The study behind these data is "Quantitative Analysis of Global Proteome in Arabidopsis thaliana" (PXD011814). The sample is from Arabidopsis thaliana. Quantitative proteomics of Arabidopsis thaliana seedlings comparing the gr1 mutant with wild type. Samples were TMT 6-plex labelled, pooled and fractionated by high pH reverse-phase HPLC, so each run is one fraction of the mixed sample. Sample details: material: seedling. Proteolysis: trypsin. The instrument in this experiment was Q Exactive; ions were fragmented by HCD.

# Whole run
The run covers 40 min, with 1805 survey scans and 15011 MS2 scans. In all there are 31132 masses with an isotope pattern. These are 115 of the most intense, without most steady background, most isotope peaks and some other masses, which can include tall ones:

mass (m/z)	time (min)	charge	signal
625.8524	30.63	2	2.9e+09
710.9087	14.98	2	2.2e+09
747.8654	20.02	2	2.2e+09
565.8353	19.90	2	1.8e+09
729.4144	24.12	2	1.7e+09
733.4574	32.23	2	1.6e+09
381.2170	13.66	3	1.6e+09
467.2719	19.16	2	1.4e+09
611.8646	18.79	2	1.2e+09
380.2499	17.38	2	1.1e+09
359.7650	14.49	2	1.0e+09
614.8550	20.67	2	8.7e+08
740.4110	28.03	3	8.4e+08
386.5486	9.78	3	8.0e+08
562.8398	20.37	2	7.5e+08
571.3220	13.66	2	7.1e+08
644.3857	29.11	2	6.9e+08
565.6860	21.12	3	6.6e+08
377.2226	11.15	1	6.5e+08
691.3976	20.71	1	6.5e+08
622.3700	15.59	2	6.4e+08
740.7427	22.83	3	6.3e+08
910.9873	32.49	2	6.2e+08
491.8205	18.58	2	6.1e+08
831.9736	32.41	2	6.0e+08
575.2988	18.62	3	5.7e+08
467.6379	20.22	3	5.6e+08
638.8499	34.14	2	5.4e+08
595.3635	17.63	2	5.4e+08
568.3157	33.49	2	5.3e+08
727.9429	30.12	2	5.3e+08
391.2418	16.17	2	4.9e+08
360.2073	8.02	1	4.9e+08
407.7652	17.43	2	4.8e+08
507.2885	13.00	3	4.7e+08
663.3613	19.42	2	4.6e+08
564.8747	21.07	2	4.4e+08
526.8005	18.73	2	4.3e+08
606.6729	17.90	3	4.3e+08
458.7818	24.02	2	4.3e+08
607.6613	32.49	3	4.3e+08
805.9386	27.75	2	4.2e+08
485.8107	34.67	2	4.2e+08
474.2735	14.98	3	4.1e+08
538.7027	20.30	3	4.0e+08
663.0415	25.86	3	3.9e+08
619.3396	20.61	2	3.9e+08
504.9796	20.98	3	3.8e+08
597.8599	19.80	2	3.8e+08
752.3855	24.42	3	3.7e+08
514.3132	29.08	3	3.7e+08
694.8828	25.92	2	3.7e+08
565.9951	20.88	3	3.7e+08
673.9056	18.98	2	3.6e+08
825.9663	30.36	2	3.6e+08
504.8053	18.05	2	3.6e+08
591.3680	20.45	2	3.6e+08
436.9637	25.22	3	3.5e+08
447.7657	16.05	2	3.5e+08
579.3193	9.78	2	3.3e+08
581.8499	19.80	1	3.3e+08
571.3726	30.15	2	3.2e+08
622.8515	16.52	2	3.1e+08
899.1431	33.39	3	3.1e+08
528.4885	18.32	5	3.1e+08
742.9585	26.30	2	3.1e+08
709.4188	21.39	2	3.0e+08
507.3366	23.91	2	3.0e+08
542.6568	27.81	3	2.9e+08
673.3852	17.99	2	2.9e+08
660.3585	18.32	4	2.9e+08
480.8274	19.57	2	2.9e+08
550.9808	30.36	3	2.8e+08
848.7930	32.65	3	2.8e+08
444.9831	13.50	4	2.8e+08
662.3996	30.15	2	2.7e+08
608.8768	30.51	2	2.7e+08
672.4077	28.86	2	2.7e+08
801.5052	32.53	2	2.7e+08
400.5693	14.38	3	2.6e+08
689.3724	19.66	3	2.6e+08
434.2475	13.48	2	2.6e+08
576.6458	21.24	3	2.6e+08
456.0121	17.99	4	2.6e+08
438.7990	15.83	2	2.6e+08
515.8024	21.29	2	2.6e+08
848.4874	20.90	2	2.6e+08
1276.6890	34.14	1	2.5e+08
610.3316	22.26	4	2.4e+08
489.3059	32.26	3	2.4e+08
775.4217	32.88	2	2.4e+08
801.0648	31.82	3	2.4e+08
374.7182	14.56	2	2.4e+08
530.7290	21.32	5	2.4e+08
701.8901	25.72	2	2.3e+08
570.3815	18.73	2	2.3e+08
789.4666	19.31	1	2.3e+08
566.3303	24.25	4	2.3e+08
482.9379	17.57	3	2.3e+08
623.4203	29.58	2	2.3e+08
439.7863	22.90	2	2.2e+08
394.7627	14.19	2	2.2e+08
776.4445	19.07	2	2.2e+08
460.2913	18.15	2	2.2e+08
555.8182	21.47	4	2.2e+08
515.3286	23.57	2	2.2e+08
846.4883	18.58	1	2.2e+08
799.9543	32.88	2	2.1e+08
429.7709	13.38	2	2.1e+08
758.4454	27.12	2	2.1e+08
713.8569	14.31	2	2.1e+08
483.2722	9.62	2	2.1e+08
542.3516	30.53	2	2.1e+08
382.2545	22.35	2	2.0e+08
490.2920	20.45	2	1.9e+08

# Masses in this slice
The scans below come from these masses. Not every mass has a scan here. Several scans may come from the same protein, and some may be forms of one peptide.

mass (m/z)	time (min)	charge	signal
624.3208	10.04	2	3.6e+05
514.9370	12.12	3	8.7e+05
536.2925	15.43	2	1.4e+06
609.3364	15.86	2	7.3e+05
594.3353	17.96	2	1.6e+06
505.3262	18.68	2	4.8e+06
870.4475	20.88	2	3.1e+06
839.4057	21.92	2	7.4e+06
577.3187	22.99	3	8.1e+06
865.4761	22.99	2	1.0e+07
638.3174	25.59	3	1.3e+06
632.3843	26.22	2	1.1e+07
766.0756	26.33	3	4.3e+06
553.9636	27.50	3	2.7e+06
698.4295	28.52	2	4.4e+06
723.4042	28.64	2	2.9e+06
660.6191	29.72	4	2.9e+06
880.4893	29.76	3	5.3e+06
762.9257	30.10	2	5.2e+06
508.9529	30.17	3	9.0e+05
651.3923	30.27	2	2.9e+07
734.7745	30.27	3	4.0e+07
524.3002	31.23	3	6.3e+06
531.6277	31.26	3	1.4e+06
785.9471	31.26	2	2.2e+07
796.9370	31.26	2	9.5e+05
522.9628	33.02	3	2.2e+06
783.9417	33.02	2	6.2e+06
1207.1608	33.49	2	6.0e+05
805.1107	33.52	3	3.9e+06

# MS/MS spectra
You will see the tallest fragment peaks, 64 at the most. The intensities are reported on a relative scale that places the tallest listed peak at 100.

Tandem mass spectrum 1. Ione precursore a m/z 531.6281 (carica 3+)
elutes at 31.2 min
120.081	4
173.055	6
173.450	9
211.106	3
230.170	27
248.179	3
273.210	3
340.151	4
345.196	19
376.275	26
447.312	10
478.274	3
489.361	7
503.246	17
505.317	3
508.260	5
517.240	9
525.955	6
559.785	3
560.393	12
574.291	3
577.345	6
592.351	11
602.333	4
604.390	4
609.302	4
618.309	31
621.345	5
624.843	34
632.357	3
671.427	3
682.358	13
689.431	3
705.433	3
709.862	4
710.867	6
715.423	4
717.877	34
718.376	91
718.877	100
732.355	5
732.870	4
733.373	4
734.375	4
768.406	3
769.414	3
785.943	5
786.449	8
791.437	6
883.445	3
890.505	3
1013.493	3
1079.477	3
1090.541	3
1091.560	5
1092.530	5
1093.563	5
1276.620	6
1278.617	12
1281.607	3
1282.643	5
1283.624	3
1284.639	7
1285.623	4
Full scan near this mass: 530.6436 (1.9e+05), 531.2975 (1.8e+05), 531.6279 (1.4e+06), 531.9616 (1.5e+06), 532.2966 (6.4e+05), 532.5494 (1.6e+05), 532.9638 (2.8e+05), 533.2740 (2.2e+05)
Call: (+229.16)-DYLFNELAK(+229.16), carrying a sodium ion in place of a proton (+21.982 Da) at an undetermined site (90%)
Source protein: ATP-dependent Clp protease proteolytic subunit-related protein 2, chloroplastic (CLPR2, Q9XJ36)
Fragment assignments:
ion	m/z
y1	376.275
y2	447.312
y3	560.393
y8++	624.843
b1	345.196
b2	508.260
b3	621.345
b4	768.406
prec-NH3+++	525.955
imm(F)	120.081
intact tag	230.170
b4 iso1	769.414

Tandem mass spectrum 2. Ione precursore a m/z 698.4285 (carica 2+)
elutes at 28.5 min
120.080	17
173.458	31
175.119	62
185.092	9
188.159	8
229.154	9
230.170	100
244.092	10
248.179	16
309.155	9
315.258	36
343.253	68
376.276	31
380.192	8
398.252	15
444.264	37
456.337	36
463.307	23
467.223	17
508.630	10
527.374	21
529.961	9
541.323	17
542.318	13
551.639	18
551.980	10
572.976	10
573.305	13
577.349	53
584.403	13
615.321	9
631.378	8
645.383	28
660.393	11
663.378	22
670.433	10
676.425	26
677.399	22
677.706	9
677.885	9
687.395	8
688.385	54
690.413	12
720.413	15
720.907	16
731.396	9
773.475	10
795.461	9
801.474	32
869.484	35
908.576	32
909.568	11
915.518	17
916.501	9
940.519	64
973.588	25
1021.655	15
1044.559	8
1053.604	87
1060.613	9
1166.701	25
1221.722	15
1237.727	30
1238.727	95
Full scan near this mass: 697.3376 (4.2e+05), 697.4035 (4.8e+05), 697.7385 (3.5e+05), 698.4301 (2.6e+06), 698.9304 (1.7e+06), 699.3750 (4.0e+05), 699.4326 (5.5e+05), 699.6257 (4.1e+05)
Call: (+229.16)-LIAGNPLLAER (99%)
Source protein: Probable histone-arginine methyltransferase 1.4 (PRMT14, A3KPF2)
Fragment assignments:
ion	m/z
y1	175.119
y8	869.484
y9	940.519
y10	1053.604
b1	343.253
b2	456.337
b3	527.374
b7	908.576
b8	1021.655
a1	315.258
intact tag	230.170

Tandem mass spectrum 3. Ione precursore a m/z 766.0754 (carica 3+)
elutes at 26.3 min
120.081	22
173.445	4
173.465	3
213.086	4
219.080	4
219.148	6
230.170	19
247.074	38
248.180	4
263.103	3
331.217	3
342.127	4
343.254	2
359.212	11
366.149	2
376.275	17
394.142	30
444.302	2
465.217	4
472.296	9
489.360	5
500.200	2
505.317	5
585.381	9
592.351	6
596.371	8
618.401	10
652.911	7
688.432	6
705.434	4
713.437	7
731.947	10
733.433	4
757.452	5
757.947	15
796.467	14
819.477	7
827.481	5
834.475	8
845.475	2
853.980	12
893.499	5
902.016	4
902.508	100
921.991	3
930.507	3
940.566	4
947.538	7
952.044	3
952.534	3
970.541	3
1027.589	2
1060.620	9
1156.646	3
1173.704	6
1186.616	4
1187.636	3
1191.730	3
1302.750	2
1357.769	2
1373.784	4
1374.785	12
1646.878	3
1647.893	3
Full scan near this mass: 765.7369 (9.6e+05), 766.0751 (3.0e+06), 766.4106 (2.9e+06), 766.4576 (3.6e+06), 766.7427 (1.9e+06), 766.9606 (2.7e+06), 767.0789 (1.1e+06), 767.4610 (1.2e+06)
Call: MDFVPDESAIK(+229.16)TDEIK(+229.16) (99%)
Source protein: Small ribosomal subunit protein eS17z (RPS17A, P49205) (or a close relative)
Fragment assignments:
ion	m/z
y1	376.275
y2	489.360
y3	618.401
y4	733.433
y5	834.475
y6	1191.730
y6++	596.371
y7++	652.911
y8++	688.432
y9++	731.947
y10++	796.467
y11++	853.980
y12++	902.508
y13++	952.044
b2	247.074
b3	394.142
y11-NH3++	845.475
y12-H2O++	893.499
a2	219.080
a3	366.149
PD internal	213.086
DF internal	263.103
PDE internal	342.127
PDESA internal	500.200
imm(F)	120.081
intact tag	230.170

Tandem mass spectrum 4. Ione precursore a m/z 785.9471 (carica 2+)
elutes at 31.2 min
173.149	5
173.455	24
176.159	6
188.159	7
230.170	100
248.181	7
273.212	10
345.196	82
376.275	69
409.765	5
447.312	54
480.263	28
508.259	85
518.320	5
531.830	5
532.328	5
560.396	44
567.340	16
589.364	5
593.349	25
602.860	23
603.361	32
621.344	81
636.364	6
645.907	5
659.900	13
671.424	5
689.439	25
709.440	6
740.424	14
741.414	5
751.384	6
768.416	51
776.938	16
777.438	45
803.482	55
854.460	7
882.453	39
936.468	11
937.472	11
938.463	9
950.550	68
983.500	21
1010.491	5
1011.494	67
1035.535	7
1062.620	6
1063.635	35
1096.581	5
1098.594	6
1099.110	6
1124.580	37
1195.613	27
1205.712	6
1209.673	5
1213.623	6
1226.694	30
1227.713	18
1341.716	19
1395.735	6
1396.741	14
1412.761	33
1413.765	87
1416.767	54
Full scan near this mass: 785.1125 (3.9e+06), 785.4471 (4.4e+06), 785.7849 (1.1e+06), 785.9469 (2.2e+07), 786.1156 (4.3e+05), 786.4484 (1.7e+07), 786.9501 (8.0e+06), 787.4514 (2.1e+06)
Relative to scan 1, this peptide measures about 21.98 Da lighter. The peaks in common include that scan's b1, b2, b3, b4, y1, y2 and y3.
Call: (+229.16)-DYLFNELAK(+229.16) (99%)
Source protein: ATP-dependent Clp protease proteolytic subunit-related protein 2, chloroplastic (CLPR2, Q9XJ36)
Fragment assignments:
ion	m/z
y1	376.275
y2	447.312
y3	560.396
y4	689.439
y5	803.482
y6	950.550
y7	1063.635
y8	1226.694
b1	345.196
b2	508.259
b3	621.344
b4	768.416
b5	882.453
b6	1011.494
b7	1124.580
b8	1195.613
y4-H2O	671.424
y8-NH3	1209.673
a2	480.263
a3	593.349
a5	854.460
a6	983.500
a7	1096.581
prec-H2O++	776.938
prec-NH3++	777.438
intact tag	230.170

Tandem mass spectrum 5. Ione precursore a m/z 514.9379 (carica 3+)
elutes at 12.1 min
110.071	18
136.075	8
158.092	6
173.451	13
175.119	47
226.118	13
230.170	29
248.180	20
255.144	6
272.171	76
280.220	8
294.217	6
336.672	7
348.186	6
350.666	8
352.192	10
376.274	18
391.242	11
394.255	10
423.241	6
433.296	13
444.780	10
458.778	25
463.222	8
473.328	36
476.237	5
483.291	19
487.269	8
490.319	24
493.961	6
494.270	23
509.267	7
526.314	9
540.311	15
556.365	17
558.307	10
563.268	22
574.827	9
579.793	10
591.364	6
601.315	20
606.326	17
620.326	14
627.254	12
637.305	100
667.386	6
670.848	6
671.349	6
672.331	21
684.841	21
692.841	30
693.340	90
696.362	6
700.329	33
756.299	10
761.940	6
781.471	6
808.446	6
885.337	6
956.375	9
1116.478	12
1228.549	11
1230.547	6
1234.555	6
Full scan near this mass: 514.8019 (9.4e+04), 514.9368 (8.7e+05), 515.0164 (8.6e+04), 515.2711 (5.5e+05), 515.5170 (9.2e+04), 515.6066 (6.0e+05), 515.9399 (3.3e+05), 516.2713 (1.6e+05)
Call: (+229.16)-K(+229.16)AEEYC(+57.02)ER (99%)
Source protein: hypothetical protein (At1g80130, A0A654EVP9)
Fragment assignments:
ion	m/z
y1	175.119
y4	627.254
y5	756.299
y6	885.337
y7	956.375
b1++	294.217
b3++	394.255
b4++	458.778
b5++	540.311
b6++	620.326
b7++	684.841
y1-NH3	158.092
imm(Y)	136.075
intact tag	230.170

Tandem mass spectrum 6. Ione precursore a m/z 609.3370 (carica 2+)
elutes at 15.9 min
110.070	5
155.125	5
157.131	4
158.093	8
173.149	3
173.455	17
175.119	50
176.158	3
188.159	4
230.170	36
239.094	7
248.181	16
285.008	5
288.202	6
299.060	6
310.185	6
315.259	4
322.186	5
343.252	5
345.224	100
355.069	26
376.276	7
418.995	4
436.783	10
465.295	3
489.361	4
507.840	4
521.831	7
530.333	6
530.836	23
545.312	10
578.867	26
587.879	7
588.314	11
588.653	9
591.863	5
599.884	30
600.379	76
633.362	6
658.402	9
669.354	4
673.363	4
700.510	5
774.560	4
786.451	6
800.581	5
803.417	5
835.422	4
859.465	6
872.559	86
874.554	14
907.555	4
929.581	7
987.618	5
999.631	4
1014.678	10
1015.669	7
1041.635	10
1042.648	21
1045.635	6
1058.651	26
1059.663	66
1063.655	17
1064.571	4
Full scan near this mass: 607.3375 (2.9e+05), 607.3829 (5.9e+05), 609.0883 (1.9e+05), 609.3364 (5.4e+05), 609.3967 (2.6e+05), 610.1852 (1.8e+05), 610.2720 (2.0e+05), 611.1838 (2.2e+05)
Call: (+229.16)-ESVLQQER (90%)
Source protein: Protein CROWDED NUCLEI 2 (CRWN2, Q9SAF6)
Fragment assignments:
ion	m/z
y1	175.119
y5	673.363
y7	859.465
b3	545.312
b4	658.402
b5	786.451
y1-NH3	158.093
intact tag	230.170

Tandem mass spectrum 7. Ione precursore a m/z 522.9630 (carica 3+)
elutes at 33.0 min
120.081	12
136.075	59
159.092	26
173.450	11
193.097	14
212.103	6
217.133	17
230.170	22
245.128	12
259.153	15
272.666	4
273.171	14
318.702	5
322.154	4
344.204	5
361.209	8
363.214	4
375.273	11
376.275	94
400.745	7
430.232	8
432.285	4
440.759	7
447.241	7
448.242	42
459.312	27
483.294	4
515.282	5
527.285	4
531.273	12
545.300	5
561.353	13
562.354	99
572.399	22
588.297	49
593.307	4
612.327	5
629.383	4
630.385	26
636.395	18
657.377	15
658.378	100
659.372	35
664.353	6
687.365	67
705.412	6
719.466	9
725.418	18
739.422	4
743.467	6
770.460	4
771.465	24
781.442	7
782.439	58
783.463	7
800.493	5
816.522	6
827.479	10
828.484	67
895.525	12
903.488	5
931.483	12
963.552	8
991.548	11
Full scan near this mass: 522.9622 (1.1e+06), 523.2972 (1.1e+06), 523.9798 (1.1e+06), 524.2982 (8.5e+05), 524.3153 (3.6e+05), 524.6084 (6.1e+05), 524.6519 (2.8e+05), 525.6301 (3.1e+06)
Call: (+229.16)-WDGVPFLM(+15.99)K(+229.16) (99%)
Source protein: Glucose-6-phosphate 1-dehydrogenase 2, chloroplastic (G6PD2, Q9FY99) (or a close relative)
Fragment assignments:
ion	m/z
y1	376.275
y3	636.395
y3++	318.702
y4	783.463
y5++	440.759
b2	531.273
b3	588.297
b4	687.365
b6	931.483
y2-CH4SO	459.312
y3-CH4SO	572.399
y4-CH4SO	719.466
y5-CH4SO	816.522
a4	659.372
a6	903.488
imm(F)	120.081
imm(W)	159.092
intact tag	230.170

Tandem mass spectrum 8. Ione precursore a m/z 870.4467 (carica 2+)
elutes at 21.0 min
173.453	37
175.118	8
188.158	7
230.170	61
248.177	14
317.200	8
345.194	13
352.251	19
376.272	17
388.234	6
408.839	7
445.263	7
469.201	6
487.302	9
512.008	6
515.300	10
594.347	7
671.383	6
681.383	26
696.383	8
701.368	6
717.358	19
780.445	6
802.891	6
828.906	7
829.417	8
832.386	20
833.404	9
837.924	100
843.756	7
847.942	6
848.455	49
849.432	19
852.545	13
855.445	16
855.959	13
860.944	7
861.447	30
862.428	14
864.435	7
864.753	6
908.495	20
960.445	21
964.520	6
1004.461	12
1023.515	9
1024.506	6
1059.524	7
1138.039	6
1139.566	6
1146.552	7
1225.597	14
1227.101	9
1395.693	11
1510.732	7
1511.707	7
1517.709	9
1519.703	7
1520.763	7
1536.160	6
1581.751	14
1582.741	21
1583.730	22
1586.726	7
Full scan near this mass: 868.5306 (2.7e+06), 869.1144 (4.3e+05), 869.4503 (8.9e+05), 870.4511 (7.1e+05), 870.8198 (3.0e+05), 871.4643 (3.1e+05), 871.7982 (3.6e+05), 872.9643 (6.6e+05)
Call: (+229.16)-DGLSDDQVSSMK(+229.16) (99%)
Source protein: Probable calcium-binding protein CML13 (CML13, Q94AZ4)
Fragment assignments:
ion	m/z
y1	376.272
y3	594.347
y4	681.383
y5	780.445
y6	908.495
y7	1023.515
y9	1225.597
y11	1395.693
b1	345.194
b3	515.300
b5	717.358
b6	832.386
b7	960.445
b8	1059.524
b9	1146.552
a1	317.200
a3	487.302
prec-H2O++	861.447
intact tag	230.170

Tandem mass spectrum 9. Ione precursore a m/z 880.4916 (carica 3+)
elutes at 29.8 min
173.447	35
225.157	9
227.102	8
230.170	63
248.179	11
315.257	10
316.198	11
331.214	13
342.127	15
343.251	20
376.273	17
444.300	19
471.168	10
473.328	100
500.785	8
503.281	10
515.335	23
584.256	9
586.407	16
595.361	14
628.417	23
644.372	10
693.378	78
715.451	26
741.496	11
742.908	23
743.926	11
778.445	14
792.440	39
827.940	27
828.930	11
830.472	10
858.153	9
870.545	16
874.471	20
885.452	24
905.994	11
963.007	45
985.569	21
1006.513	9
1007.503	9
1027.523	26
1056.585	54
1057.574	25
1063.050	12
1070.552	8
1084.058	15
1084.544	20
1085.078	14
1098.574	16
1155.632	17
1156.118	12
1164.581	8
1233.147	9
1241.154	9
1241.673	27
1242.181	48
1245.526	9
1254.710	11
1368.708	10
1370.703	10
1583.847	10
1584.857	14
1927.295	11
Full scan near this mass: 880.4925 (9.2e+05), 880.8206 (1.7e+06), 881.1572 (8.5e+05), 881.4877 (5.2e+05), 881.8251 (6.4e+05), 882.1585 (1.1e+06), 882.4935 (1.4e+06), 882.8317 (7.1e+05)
Call: (+229.16)-TLAILEDREDVVPEDELPK(+229.16) (99%)
Source protein: AT2G34560 protein (CCP1, B9DGC0)
Fragment assignments:
ion	m/z
y1	376.273
y2	473.328
y3	586.407
y4	715.451
y5	830.472
y7	1056.585
y8	1155.632
y9	1254.710
y12++	827.940
y13++	885.452
y15++	1006.513
y16++	1063.050
y17++	1098.574
b1	331.214
b2	444.300
b3	515.335
b4	628.417
b5	741.496
b6	870.545
b7	985.569
b10++	693.378
b11++	742.908
b12	1583.847
b12++	792.440
b15++	963.007
b16++	1027.523
b17++	1084.058
b10-NH3	1368.708
prec-H2O+++	874.471
PE internal	227.102
PED internal	342.127
PEDE internal	471.168
intact tag	230.170
b12 iso1	1584.857

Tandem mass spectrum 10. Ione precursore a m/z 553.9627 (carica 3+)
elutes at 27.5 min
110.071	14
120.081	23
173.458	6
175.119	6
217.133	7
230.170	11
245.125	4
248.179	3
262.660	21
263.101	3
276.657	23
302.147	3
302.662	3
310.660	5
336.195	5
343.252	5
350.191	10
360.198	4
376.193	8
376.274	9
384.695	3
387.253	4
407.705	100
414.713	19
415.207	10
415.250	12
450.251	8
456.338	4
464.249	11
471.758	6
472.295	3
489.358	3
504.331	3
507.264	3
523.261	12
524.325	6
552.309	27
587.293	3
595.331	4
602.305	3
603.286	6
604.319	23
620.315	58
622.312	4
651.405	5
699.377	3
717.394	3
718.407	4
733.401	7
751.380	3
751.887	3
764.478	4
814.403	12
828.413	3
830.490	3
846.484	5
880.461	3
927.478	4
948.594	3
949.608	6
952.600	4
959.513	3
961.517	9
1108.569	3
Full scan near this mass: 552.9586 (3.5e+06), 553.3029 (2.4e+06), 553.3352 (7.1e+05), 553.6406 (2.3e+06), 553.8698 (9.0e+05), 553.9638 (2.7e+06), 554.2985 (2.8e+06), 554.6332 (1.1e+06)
Call: (+229.16)-GQHFDLLPFGSGR (99%)
Source protein: Cytochrome P450 71B2 (CYP71B2, O65788)
Fragment assignments:
ion	m/z
y1	175.119
y4	376.193
y5	523.261
y6	620.315
y6++	310.660
y7	733.401
y8	846.484
y9	961.517
y10	1108.569
b2	415.250
b3	552.309
b3++	276.657
b4	699.377
b4++	350.191
b5	814.403
b5++	407.705
b6++	464.249
y3-NH3	302.147
y6-H2O	602.305
y6-NH3	603.286
a2	387.253
FD internal	263.101
imm(H)	110.071
imm(F)	120.081
intact tag	230.170

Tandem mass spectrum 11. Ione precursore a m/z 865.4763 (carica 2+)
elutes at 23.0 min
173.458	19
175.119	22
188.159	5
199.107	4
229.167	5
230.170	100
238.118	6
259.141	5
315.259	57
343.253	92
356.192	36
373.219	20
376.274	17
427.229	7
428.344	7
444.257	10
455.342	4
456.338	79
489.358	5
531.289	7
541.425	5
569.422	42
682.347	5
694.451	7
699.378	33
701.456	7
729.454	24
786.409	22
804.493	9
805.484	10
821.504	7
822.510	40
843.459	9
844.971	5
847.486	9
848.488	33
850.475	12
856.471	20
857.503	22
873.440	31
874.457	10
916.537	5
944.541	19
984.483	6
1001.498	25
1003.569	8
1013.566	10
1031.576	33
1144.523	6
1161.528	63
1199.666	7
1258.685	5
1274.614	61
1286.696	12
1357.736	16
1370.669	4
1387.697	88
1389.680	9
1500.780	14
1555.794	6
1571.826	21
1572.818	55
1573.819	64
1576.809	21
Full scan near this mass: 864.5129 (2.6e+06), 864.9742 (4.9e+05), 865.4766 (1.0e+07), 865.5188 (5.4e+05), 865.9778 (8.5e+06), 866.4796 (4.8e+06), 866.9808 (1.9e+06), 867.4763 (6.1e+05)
Call: (+229.16)-ILLC(+57.02)QSSPASAPTR (99%)
Source protein: NADH dehydrogenase [ubiquinone] 1 alpha subcomplex subunit 2 (At5g47890, Q9FIJ2)
Fragment assignments:
ion	m/z
y1	175.119
y3	373.219
y4	444.257
y5	531.289
y7	699.378
y8	786.409
y9	873.440
y10	1001.498
y11	1161.528
y12	1274.614
y13	1387.697
b1	343.253
b2	456.338
b3	569.422
b4	729.454
b5	857.503
b6	944.541
b7	1031.576
b9	1199.666
b10	1286.696
b11	1357.736
y2-NH3	259.141
y3-NH3	356.192
y4-NH3	427.229
y7-NH3	682.347
y13-NH3	1370.669
b7-H2O	1013.566
a1	315.259
a2	428.344
a3	541.425
a4	701.456
prec-H2O++	856.471
PT internal	199.107
intact tag	230.170

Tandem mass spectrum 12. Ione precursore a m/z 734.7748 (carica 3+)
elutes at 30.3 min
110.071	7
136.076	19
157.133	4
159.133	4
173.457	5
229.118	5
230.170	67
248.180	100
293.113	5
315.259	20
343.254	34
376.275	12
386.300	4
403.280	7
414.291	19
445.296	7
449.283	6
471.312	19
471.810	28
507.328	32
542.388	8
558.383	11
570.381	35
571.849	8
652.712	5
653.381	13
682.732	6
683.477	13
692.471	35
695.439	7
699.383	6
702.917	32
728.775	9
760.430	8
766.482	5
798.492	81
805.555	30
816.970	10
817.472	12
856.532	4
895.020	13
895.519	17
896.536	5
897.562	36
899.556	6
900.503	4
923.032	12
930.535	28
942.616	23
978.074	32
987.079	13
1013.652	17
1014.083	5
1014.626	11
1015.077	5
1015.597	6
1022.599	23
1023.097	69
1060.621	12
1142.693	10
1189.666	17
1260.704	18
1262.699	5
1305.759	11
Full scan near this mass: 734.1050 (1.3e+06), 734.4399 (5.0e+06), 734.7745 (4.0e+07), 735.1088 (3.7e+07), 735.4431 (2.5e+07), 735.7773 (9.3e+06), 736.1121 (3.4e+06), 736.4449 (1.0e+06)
Call: no peptide assigned

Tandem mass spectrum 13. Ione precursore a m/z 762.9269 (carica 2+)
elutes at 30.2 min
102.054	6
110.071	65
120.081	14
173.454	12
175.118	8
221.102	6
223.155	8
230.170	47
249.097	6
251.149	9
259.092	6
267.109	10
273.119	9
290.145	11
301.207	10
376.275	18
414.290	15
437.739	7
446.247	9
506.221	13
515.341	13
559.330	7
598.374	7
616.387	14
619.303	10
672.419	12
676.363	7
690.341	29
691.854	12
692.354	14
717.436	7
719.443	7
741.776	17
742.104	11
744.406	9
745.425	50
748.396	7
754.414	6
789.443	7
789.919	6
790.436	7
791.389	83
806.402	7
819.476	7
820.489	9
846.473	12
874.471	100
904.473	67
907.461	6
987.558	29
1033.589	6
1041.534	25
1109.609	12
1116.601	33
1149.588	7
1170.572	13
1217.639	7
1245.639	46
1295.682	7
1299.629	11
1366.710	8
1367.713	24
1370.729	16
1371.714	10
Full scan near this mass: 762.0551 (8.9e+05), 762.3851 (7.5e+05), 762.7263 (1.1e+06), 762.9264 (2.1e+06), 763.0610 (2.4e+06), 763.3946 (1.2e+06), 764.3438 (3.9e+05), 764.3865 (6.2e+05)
Call: (+229.16)-WGGFETLEK(+229.16) (90%)
Source protein: tRNA-uridine aminocarboxypropyltransferase (AT9943_LOCUS22198, A0A7G2FGA9)
Fragment assignments:
ion	m/z
y1	376.275
y4	719.443
y8	1109.609
b5	806.402
b6	907.461
b8	1149.588
prec-NH3++	754.414
imm(E)	102.054
imm(F)	120.081
intact tag	230.170

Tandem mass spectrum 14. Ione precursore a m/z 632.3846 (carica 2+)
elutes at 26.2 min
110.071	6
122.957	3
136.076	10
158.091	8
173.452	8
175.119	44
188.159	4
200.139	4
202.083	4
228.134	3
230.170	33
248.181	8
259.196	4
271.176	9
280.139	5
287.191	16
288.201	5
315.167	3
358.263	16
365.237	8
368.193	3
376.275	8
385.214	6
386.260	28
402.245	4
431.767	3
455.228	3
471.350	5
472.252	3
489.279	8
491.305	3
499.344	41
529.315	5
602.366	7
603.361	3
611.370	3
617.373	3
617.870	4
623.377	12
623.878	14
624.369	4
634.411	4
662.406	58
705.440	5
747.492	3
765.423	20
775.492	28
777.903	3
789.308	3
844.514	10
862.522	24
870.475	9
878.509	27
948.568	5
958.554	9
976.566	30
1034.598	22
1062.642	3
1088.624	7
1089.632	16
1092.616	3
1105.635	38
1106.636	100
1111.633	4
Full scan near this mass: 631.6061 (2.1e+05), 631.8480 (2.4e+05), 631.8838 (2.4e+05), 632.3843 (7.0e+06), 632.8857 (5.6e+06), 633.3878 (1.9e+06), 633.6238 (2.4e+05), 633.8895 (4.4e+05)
Call: (+229.16)-GVIYLSNIR (99%)
Source protein: Classical AGP protein (At5g11680, Q9LYG2)
Fragment assignments:
ion	m/z
y1	175.119
y2	288.201
y3	402.245
y4	489.279
y5	602.366
y6	765.423
y7	878.509
b1	287.191
b2	386.260
b3	499.344
b4	662.406
b5	775.492
b6	862.522
b7	976.566
y1-NH3	158.091
y2-NH3	271.176
y4-NH3	472.252
b6-H2O	844.514
b7-H2O	958.554
a1	259.196
a2	358.263
a3	471.350
a4	634.411
a5	747.492
a7	948.568
prec-H2O++	623.377
NI-CO internal	200.139
SN internal	202.083
NI internal	228.134
LSN internal	315.167
imm(Y)	136.076
intact tag	230.170
prec-H2O++ iso1	623.878

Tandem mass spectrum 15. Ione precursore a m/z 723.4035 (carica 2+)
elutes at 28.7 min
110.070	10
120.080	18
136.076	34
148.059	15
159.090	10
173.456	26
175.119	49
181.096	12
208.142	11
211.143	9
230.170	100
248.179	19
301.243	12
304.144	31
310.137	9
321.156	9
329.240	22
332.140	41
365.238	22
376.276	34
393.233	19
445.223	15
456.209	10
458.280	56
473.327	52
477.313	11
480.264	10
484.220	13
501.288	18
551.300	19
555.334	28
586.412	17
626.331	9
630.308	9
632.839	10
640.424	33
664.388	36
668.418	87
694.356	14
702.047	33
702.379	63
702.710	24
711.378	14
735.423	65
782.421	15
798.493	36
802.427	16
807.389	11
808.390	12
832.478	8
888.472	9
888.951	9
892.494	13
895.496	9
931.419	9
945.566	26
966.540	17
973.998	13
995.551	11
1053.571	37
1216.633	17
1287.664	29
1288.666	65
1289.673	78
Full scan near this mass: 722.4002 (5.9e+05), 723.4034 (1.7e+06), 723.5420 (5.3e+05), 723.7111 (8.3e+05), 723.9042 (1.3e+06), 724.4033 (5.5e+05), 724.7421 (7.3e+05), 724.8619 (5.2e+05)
Call: (+229.16)-YSALAPLYYR (99%)
Source protein: Ras-related protein RABF1 (RABF1, Q9CB01)
Fragment assignments:
ion	m/z
y1	175.119
y5	711.378
y6	782.421
y7	895.496
y8	966.540
y9	1053.571
b1	393.233
b2	480.264
b3	551.300
b4	664.388
b5	735.423
b6	832.478
b7	945.566
y2-NH3	321.156
y3-NH3	484.220
y5-NH3	694.356
a1	365.238
imm(Y)	136.076
intact tag	230.170

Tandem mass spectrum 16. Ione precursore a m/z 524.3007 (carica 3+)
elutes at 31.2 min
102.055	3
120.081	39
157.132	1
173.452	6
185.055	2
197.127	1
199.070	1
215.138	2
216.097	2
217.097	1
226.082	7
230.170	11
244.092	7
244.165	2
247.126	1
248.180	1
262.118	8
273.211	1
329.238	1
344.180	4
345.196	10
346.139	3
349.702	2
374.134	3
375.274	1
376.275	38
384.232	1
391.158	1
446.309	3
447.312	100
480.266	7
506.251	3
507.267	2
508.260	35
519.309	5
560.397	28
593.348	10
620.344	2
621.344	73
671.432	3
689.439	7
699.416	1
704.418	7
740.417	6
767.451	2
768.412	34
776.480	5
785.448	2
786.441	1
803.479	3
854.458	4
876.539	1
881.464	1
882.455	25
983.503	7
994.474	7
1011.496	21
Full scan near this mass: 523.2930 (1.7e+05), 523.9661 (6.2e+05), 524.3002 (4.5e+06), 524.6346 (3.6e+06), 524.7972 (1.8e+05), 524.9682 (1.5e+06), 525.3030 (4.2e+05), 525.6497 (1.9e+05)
Same neutral mass as scan 4, in a different charge state and at about the same time. Recurring here: that scan's b4, b5, b6, y1, y2, y3, y4 and y5.
Call: (+229.16)-DYLFNELAK(+229.16) (99%)
Source protein: ATP-dependent Clp protease proteolytic subunit-related protein 2, chloroplastic (CLPR2, Q9XJ36)
Fragment assignments:
ion	m/z
y1	376.275
y2	447.312
y3	560.397
y4	689.439
y5	803.479
b1	345.196
b2	508.260
b3	621.344
b4	768.412
b5	882.455
b6	1011.496
y4-H2O	671.432
b6-NH3	994.474
a2	480.266
a3	593.348
a4	740.417
a5	854.458
a6	983.503
NE-CO internal	216.097
NE-H2O internal	226.082
NE internal	244.092
FN internal	262.118
FNE internal	391.158
imm(E)	102.055
imm(F)	120.081
intact tag	230.170

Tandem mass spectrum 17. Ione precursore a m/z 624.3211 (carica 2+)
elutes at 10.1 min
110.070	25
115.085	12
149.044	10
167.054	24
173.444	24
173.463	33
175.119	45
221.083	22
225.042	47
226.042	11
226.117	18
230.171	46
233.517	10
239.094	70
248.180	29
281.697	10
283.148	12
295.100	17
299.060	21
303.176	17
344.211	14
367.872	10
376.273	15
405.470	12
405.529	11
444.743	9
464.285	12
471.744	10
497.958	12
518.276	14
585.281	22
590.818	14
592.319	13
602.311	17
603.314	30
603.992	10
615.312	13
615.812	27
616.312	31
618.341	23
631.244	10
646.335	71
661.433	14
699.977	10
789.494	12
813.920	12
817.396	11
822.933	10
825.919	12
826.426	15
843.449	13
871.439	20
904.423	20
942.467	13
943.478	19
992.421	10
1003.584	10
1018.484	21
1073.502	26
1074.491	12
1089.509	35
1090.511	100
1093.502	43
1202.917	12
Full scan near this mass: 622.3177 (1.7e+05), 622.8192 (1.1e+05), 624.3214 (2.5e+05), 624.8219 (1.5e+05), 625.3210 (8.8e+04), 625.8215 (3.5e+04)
Call: (+229.16)-NSSQPQAMR (90%)
Source protein: peptidyl-tRNA hydrolase (At4g32900, O82633)
Fragment assignments:
ion	m/z
y1	175.119
y5	602.311
y7	817.396
y8	904.423
b1	344.211
b3	518.276
b4	646.335
b6	871.439
b7	942.467
y5-NH3	585.281
a4	618.341
a6	843.449
prec-H2O++	615.312
prec-NH3++	615.812
intact tag	230.171
prec-NH3++ iso1	616.312

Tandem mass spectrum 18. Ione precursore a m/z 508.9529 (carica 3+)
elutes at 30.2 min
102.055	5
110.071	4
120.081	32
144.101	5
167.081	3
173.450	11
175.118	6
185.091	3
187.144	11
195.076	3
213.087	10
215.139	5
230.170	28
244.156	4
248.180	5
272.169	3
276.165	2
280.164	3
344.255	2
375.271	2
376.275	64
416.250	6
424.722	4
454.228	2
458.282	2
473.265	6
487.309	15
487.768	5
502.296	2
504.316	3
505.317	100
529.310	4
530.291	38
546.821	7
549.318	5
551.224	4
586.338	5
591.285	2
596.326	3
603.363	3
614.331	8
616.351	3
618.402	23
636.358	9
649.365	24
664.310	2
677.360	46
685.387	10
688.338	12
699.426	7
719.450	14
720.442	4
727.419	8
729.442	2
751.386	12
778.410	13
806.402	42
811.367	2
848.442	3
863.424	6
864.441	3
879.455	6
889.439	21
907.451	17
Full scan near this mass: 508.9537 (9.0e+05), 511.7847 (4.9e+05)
The same neutral mass as scan 13, in a different charge state and at about the same time. Shared peaks include that scan's b5, b6, y1 and y4.
Call: (+229.16)-WGGFETLEK(+229.16) (99%)
Source protein: tRNA-uridine aminocarboxypropyltransferase (AT9943_LOCUS22198, A0A7G2FGA9)
Fragment assignments:
ion	m/z
y1	376.275
y2	505.317
y3	618.402
y4	719.450
b1	416.250
b3	530.291
b4	677.360
b5	806.402
b6	907.451
y2-H2O	487.309
y2-H2O++	244.156
b6-H2O	889.439
a3	502.296
a4	649.365
a5	778.410
a6	879.455
TL-CO internal	187.144
TL internal	215.139
imm(E)	102.055
imm(F)	120.081
intact tag	230.170

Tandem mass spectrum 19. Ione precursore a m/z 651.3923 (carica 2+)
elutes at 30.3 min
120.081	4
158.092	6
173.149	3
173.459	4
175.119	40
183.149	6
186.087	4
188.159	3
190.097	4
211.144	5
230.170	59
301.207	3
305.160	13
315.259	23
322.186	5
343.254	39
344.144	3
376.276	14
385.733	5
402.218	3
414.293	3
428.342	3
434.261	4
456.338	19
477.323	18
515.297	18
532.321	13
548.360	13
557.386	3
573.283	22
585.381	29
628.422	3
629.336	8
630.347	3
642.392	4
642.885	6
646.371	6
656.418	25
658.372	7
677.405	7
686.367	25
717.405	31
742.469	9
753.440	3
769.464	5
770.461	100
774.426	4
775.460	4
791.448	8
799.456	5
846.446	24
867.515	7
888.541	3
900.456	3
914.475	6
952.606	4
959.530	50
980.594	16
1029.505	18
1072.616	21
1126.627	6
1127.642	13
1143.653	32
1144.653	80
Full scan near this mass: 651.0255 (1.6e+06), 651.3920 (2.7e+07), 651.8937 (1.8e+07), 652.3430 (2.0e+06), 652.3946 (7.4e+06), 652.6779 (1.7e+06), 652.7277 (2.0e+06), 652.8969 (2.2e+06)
Call: (+229.16)-LIEANPLFR (99%)
Source protein: Protein TOPLESS (TPL, Q94AI7) (or a close relative)
Fragment assignments:
ion	m/z
y1	175.119
y2	322.186
y4	532.321
y5	646.371
y6	717.405
y7	846.446
y8	959.530
b1	343.254
b2	456.338
b3	585.381
b4	656.418
b5	770.461
b6	867.515
b7	980.594
y1-NH3	158.092
y2-NH3	305.160
y4-NH3	515.297
y5-NH3	629.336
b5-NH3	753.440
a1	315.259
a2	428.342
a3	557.386
a4	628.422
a5	742.469
a7	952.606
prec-H2O++	642.392
prec-NH3++	642.885
PL-CO internal	183.149
AN internal	186.087
PL internal	211.144
imm(F)	120.081
intact tag	230.170

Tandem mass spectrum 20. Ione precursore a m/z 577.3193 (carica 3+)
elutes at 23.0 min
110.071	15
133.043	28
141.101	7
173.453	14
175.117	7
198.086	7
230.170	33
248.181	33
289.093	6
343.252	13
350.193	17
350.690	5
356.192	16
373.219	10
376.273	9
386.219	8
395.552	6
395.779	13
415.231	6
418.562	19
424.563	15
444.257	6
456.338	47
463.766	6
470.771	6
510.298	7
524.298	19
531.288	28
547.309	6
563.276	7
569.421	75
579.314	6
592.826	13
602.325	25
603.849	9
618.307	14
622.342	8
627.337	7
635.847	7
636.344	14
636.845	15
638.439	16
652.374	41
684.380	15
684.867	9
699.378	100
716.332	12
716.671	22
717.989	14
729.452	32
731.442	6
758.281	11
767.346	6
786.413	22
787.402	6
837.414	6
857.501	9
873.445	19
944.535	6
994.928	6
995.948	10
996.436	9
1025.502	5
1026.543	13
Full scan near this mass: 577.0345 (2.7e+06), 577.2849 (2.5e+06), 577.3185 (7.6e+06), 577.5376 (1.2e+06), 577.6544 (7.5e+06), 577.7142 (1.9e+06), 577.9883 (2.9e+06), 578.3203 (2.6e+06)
The same neutral mass as scan 11, at another charge and at about the same time. The peaks in common include scan 11's b6, y1, y3, y4, y5, y7, y8 and y9.
Call: (+229.16)-ILLC(+57.02)QSSPASAPTR (99%)
Source protein: NADH dehydrogenase [ubiquinone] 1 alpha subcomplex subunit 2 (At5g47890, Q9FIJ2)
Fragment assignments:
ion	m/z
y1	175.117
y3	373.219
y4	444.257
y5	531.288
y6	602.325
y7	699.378
y7++	350.193
y8	786.413
y9	873.445
b1	343.252
b2	456.338
b3	569.421
b4	729.452
b5	857.501
b6	944.535
y3-NH3	356.192
imm(C(cam))	133.043
intact tag	230.170

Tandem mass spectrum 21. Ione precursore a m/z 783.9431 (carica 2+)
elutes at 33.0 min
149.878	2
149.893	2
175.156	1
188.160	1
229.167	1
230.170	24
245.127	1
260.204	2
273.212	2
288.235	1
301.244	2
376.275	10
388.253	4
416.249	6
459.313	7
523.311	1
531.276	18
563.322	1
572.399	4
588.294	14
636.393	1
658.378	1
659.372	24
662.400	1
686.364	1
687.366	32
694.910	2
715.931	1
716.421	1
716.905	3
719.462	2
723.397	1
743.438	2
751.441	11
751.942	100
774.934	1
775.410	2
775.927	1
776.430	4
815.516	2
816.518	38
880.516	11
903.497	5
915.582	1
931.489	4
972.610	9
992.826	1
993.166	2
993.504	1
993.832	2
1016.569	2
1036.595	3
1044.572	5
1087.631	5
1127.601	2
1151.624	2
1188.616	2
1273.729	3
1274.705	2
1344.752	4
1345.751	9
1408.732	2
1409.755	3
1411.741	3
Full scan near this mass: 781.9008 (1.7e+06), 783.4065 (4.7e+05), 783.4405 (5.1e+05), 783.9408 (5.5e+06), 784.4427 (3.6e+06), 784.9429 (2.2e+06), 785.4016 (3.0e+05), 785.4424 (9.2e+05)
The same neutral mass as scan 7, at another charge and at about the same time. The peaks in common include that scan's b2, b3, b4, b6, y1 and y3.
Call: (+229.16)-WDGVPFLM(+15.99)K(+229.16) (99%)
Source protein: Glucose-6-phosphate 1-dehydrogenase 2, chloroplastic (G6PD2, Q9FY99) (or a close relative)
Fragment assignments:
ion	m/z
y1	376.275
y2	523.311
y3	636.393
y5	880.516
y7	1036.595
y8	1151.624
b1	416.249
b2	531.276
b3	588.294
b4	687.366
b6	931.489
b7	1044.572
y2-CH4SO	459.313
y3-CH4SO	572.399
y4-CH4SO	719.462
y5-CH4SO	816.518
y6-CH4SO	915.582
y7-CH4SO	972.610
y8-CH4SO	1087.631
b8-CH4SO	1127.601
a1	388.253
a4	659.372
a6	903.497
a7	1016.569
prec-CH4SO++	751.942
prec-H2O++	774.934
intact tag	230.170

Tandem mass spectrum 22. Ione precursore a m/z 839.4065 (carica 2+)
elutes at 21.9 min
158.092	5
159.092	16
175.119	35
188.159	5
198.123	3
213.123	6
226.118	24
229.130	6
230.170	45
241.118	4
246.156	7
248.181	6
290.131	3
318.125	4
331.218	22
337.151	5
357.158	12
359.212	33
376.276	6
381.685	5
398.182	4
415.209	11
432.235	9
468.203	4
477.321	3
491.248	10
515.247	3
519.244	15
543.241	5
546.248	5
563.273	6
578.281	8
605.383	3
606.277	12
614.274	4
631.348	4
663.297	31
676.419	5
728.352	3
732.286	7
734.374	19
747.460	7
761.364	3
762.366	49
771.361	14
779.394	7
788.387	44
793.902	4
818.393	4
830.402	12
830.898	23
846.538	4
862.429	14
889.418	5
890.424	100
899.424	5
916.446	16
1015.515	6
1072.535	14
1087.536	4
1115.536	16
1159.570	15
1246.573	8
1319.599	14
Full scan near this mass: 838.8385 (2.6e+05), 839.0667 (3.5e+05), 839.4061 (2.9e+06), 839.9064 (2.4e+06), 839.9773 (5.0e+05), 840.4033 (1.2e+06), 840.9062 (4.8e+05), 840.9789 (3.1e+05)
Call: (+229.16)-EC(+57.02)SGVQPQMWAR (99%)
Source protein: NADH dehydrogenase [ubiquinone] 1 alpha subcomplex subunit 2 (At5g47890, Q9FIJ2)
Fragment assignments:
ion	m/z
y1	175.119
y2	246.156
y3	432.235
y4	563.273
y6	788.387
y7	916.446
y8	1015.515
y9	1072.535
y10	1159.570
y11	1319.599
b1	359.212
b2	519.244
b3	606.277
b4	663.297
b5	762.366
b6	890.424
b8	1115.536
b9	1246.573
y1-NH3	158.092
y2-NH3	229.130
y3-NH3	415.209
y4-NH3	546.248
y6-NH3	771.361
y7-NH3	899.424
a1	331.218
a2	491.248
a3	578.281
a5	734.374
a6	862.429
a8	1087.536
prec-H2O++	830.402
prec-NH3++	830.898
QP-CO internal	198.123
QP internal	226.118
MW-CO internal	290.131
MW internal	318.125
PQM internal	357.158
PQMW internal	543.241
PQMWA internal	614.274
imm(W)	159.092
intact tag	230.170

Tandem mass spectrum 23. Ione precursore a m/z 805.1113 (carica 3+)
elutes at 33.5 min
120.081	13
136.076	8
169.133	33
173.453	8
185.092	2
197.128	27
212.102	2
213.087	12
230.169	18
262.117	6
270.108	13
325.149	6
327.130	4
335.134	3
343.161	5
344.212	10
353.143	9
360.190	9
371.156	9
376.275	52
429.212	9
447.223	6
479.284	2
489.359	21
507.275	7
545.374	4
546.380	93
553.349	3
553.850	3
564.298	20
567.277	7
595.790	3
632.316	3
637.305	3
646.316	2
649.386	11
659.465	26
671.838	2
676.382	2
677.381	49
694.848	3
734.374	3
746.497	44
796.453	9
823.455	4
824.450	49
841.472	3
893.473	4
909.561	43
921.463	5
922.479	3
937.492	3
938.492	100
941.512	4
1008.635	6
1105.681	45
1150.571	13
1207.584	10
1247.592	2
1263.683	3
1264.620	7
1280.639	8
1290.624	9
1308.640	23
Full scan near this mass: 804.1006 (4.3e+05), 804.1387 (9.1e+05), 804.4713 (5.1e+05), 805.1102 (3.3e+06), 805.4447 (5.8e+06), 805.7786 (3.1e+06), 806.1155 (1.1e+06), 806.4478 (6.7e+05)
Call: (+229.16)-NYGLFNPDGTPVYSLGIK(+229.16) (99%)
Source protein: Glucan endo-1,3-beta-glucosidase 10 (At5g42100, Q9FHX5)
Fragment assignments:
ion	m/z
y1	376.275
y2	489.359
y3	546.380
y4	659.465
y5	746.497
y6	909.561
y7	1008.635
y8	1105.681
y8++	553.349
b1	344.212
b2	507.275
b3	564.298
b4	677.381
b5	824.450
b6	938.492
b8	1150.571
b9	1207.584
b10	1308.640
b6-NH3	921.463
b10-H2O	1290.624
a2	479.284
a4	649.386
a5	796.453
a10	1280.639
PV-CO internal	169.133
PD-CO internal	185.092
PV internal	197.128
NP internal	212.102
PD internal	213.087
FN internal	262.117
PDG internal	270.108
NPD internal	327.130
PVY internal	360.190
PDGT internal	371.156
PVYS internal	447.223
PDGTPV internal	567.277
imm(F)	120.081
imm(Y)	136.076
intact tag	230.169
y8++ iso1	553.850

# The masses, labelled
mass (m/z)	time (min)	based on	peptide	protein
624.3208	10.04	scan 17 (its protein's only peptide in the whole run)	(+229.16)-NSSQPQAMR	peptidyl-tRNA hydrolase (O82633) (rests on one peptide)
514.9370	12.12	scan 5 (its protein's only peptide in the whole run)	(+229.16)-K(+229.16)AEEYC(+57.02)ER	hypothetical protein (A0A654EVP9) (rests on one peptide)
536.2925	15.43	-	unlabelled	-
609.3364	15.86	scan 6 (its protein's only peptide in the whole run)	(+229.16)-ESVLQQER	CRWN2 (rests on one peptide)
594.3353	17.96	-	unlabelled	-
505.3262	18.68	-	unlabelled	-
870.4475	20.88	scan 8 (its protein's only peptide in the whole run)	(+229.16)-DGLSDDQVSSMK(+229.16)	CML13 (rests on one peptide)
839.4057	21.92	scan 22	(+229.16)-EC(+57.02)SGVQPQMWAR	At5g47890
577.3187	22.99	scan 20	(+229.16)-ILLC(+57.02)QSSPASAPTR	At5g47890
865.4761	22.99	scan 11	(+229.16)-ILLC(+57.02)QSSPASAPTR	At5g47890
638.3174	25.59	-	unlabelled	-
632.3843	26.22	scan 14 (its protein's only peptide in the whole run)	(+229.16)-GVIYLSNIR	Classical AGP protein (Q9LYG2) (rests on one peptide)
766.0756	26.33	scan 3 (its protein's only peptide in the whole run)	MDFVPDESAIK(+229.16)TDEIK(+229.16)	RPS17A (or a close relative) (rests on one peptide)
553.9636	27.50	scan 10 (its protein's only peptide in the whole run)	(+229.16)-GQHFDLLPFGSGR	CYP71B2 (rests on one peptide)
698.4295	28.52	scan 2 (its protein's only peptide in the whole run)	(+229.16)-LIAGNPLLAER	PRMT14 (rests on one peptide)
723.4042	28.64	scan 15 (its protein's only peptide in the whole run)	(+229.16)-YSALAPLYYR	RABF1 (rests on one peptide)
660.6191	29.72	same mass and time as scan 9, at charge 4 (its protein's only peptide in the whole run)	(+229.16)-TLAILEDREDVVPEDELPK(+229.16)	CCP1 (rests on one peptide)
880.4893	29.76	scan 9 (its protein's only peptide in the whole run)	(+229.16)-TLAILEDREDVVPEDELPK(+229.16)	CCP1 (rests on one peptide)
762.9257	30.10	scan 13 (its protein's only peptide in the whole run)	(+229.16)-WGGFETLEK(+229.16)	tRNA-uridine aminocarboxypropyltransferase (A0A7G2FGA9) (rests on one peptide)
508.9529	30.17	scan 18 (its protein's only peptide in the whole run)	(+229.16)-WGGFETLEK(+229.16)	tRNA-uridine aminocarboxypropyltransferase (A0A7G2FGA9) (rests on one peptide)
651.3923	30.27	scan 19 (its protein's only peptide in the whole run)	(+229.16)-LIEANPLFR	TPL (or a close relative) (rests on one peptide)
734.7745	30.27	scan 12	unlabelled	-
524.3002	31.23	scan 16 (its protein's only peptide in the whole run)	(+229.16)-DYLFNELAK(+229.16)	CLPR2 (rests on one peptide)
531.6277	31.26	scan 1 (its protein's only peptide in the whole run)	(+229.16)-DYLFNELAK(+229.16) plus a sodium ion in place of a proton (+21.982 Da), site not determined	CLPR2 (rests on one peptide)
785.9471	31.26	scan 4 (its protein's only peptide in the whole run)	(+229.16)-DYLFNELAK(+229.16)	CLPR2 (rests on one peptide)
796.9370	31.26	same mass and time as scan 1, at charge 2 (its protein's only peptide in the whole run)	(+229.16)-DYLFNELAK(+229.16) with a sodium ion in place of a proton (+21.982 Da); the site is not settled	CLPR2 (rests on one peptide)
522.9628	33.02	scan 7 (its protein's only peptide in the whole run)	(+229.16)-WDGVPFLM(+15.99)K(+229.16)	G6PD2 (or a close relative) (rests on one peptide)
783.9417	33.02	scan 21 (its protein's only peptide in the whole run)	(+229.16)-WDGVPFLM(+15.99)K(+229.16)	G6PD2 (or a close relative) (rests on one peptide)
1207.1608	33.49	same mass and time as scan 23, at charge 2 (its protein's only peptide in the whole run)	(+229.16)-NYGLFNPDGTPVYSLGIK(+229.16)	At5g42100 (rests on one peptide)
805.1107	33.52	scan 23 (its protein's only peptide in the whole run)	(+229.16)-NYGLFNPDGTPVYSLGIK(+229.16)	At5g42100 (rests on one peptide)

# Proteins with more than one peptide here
- Scans 11, 20 and 22: 2 peptides of NADH dehydrogenase [ubiquinone] 1 alpha subcomplex subunit 2 (At5g47890, Q9FIJ2). These scans cover residues 16-29 and 52-63 of its 97 residues.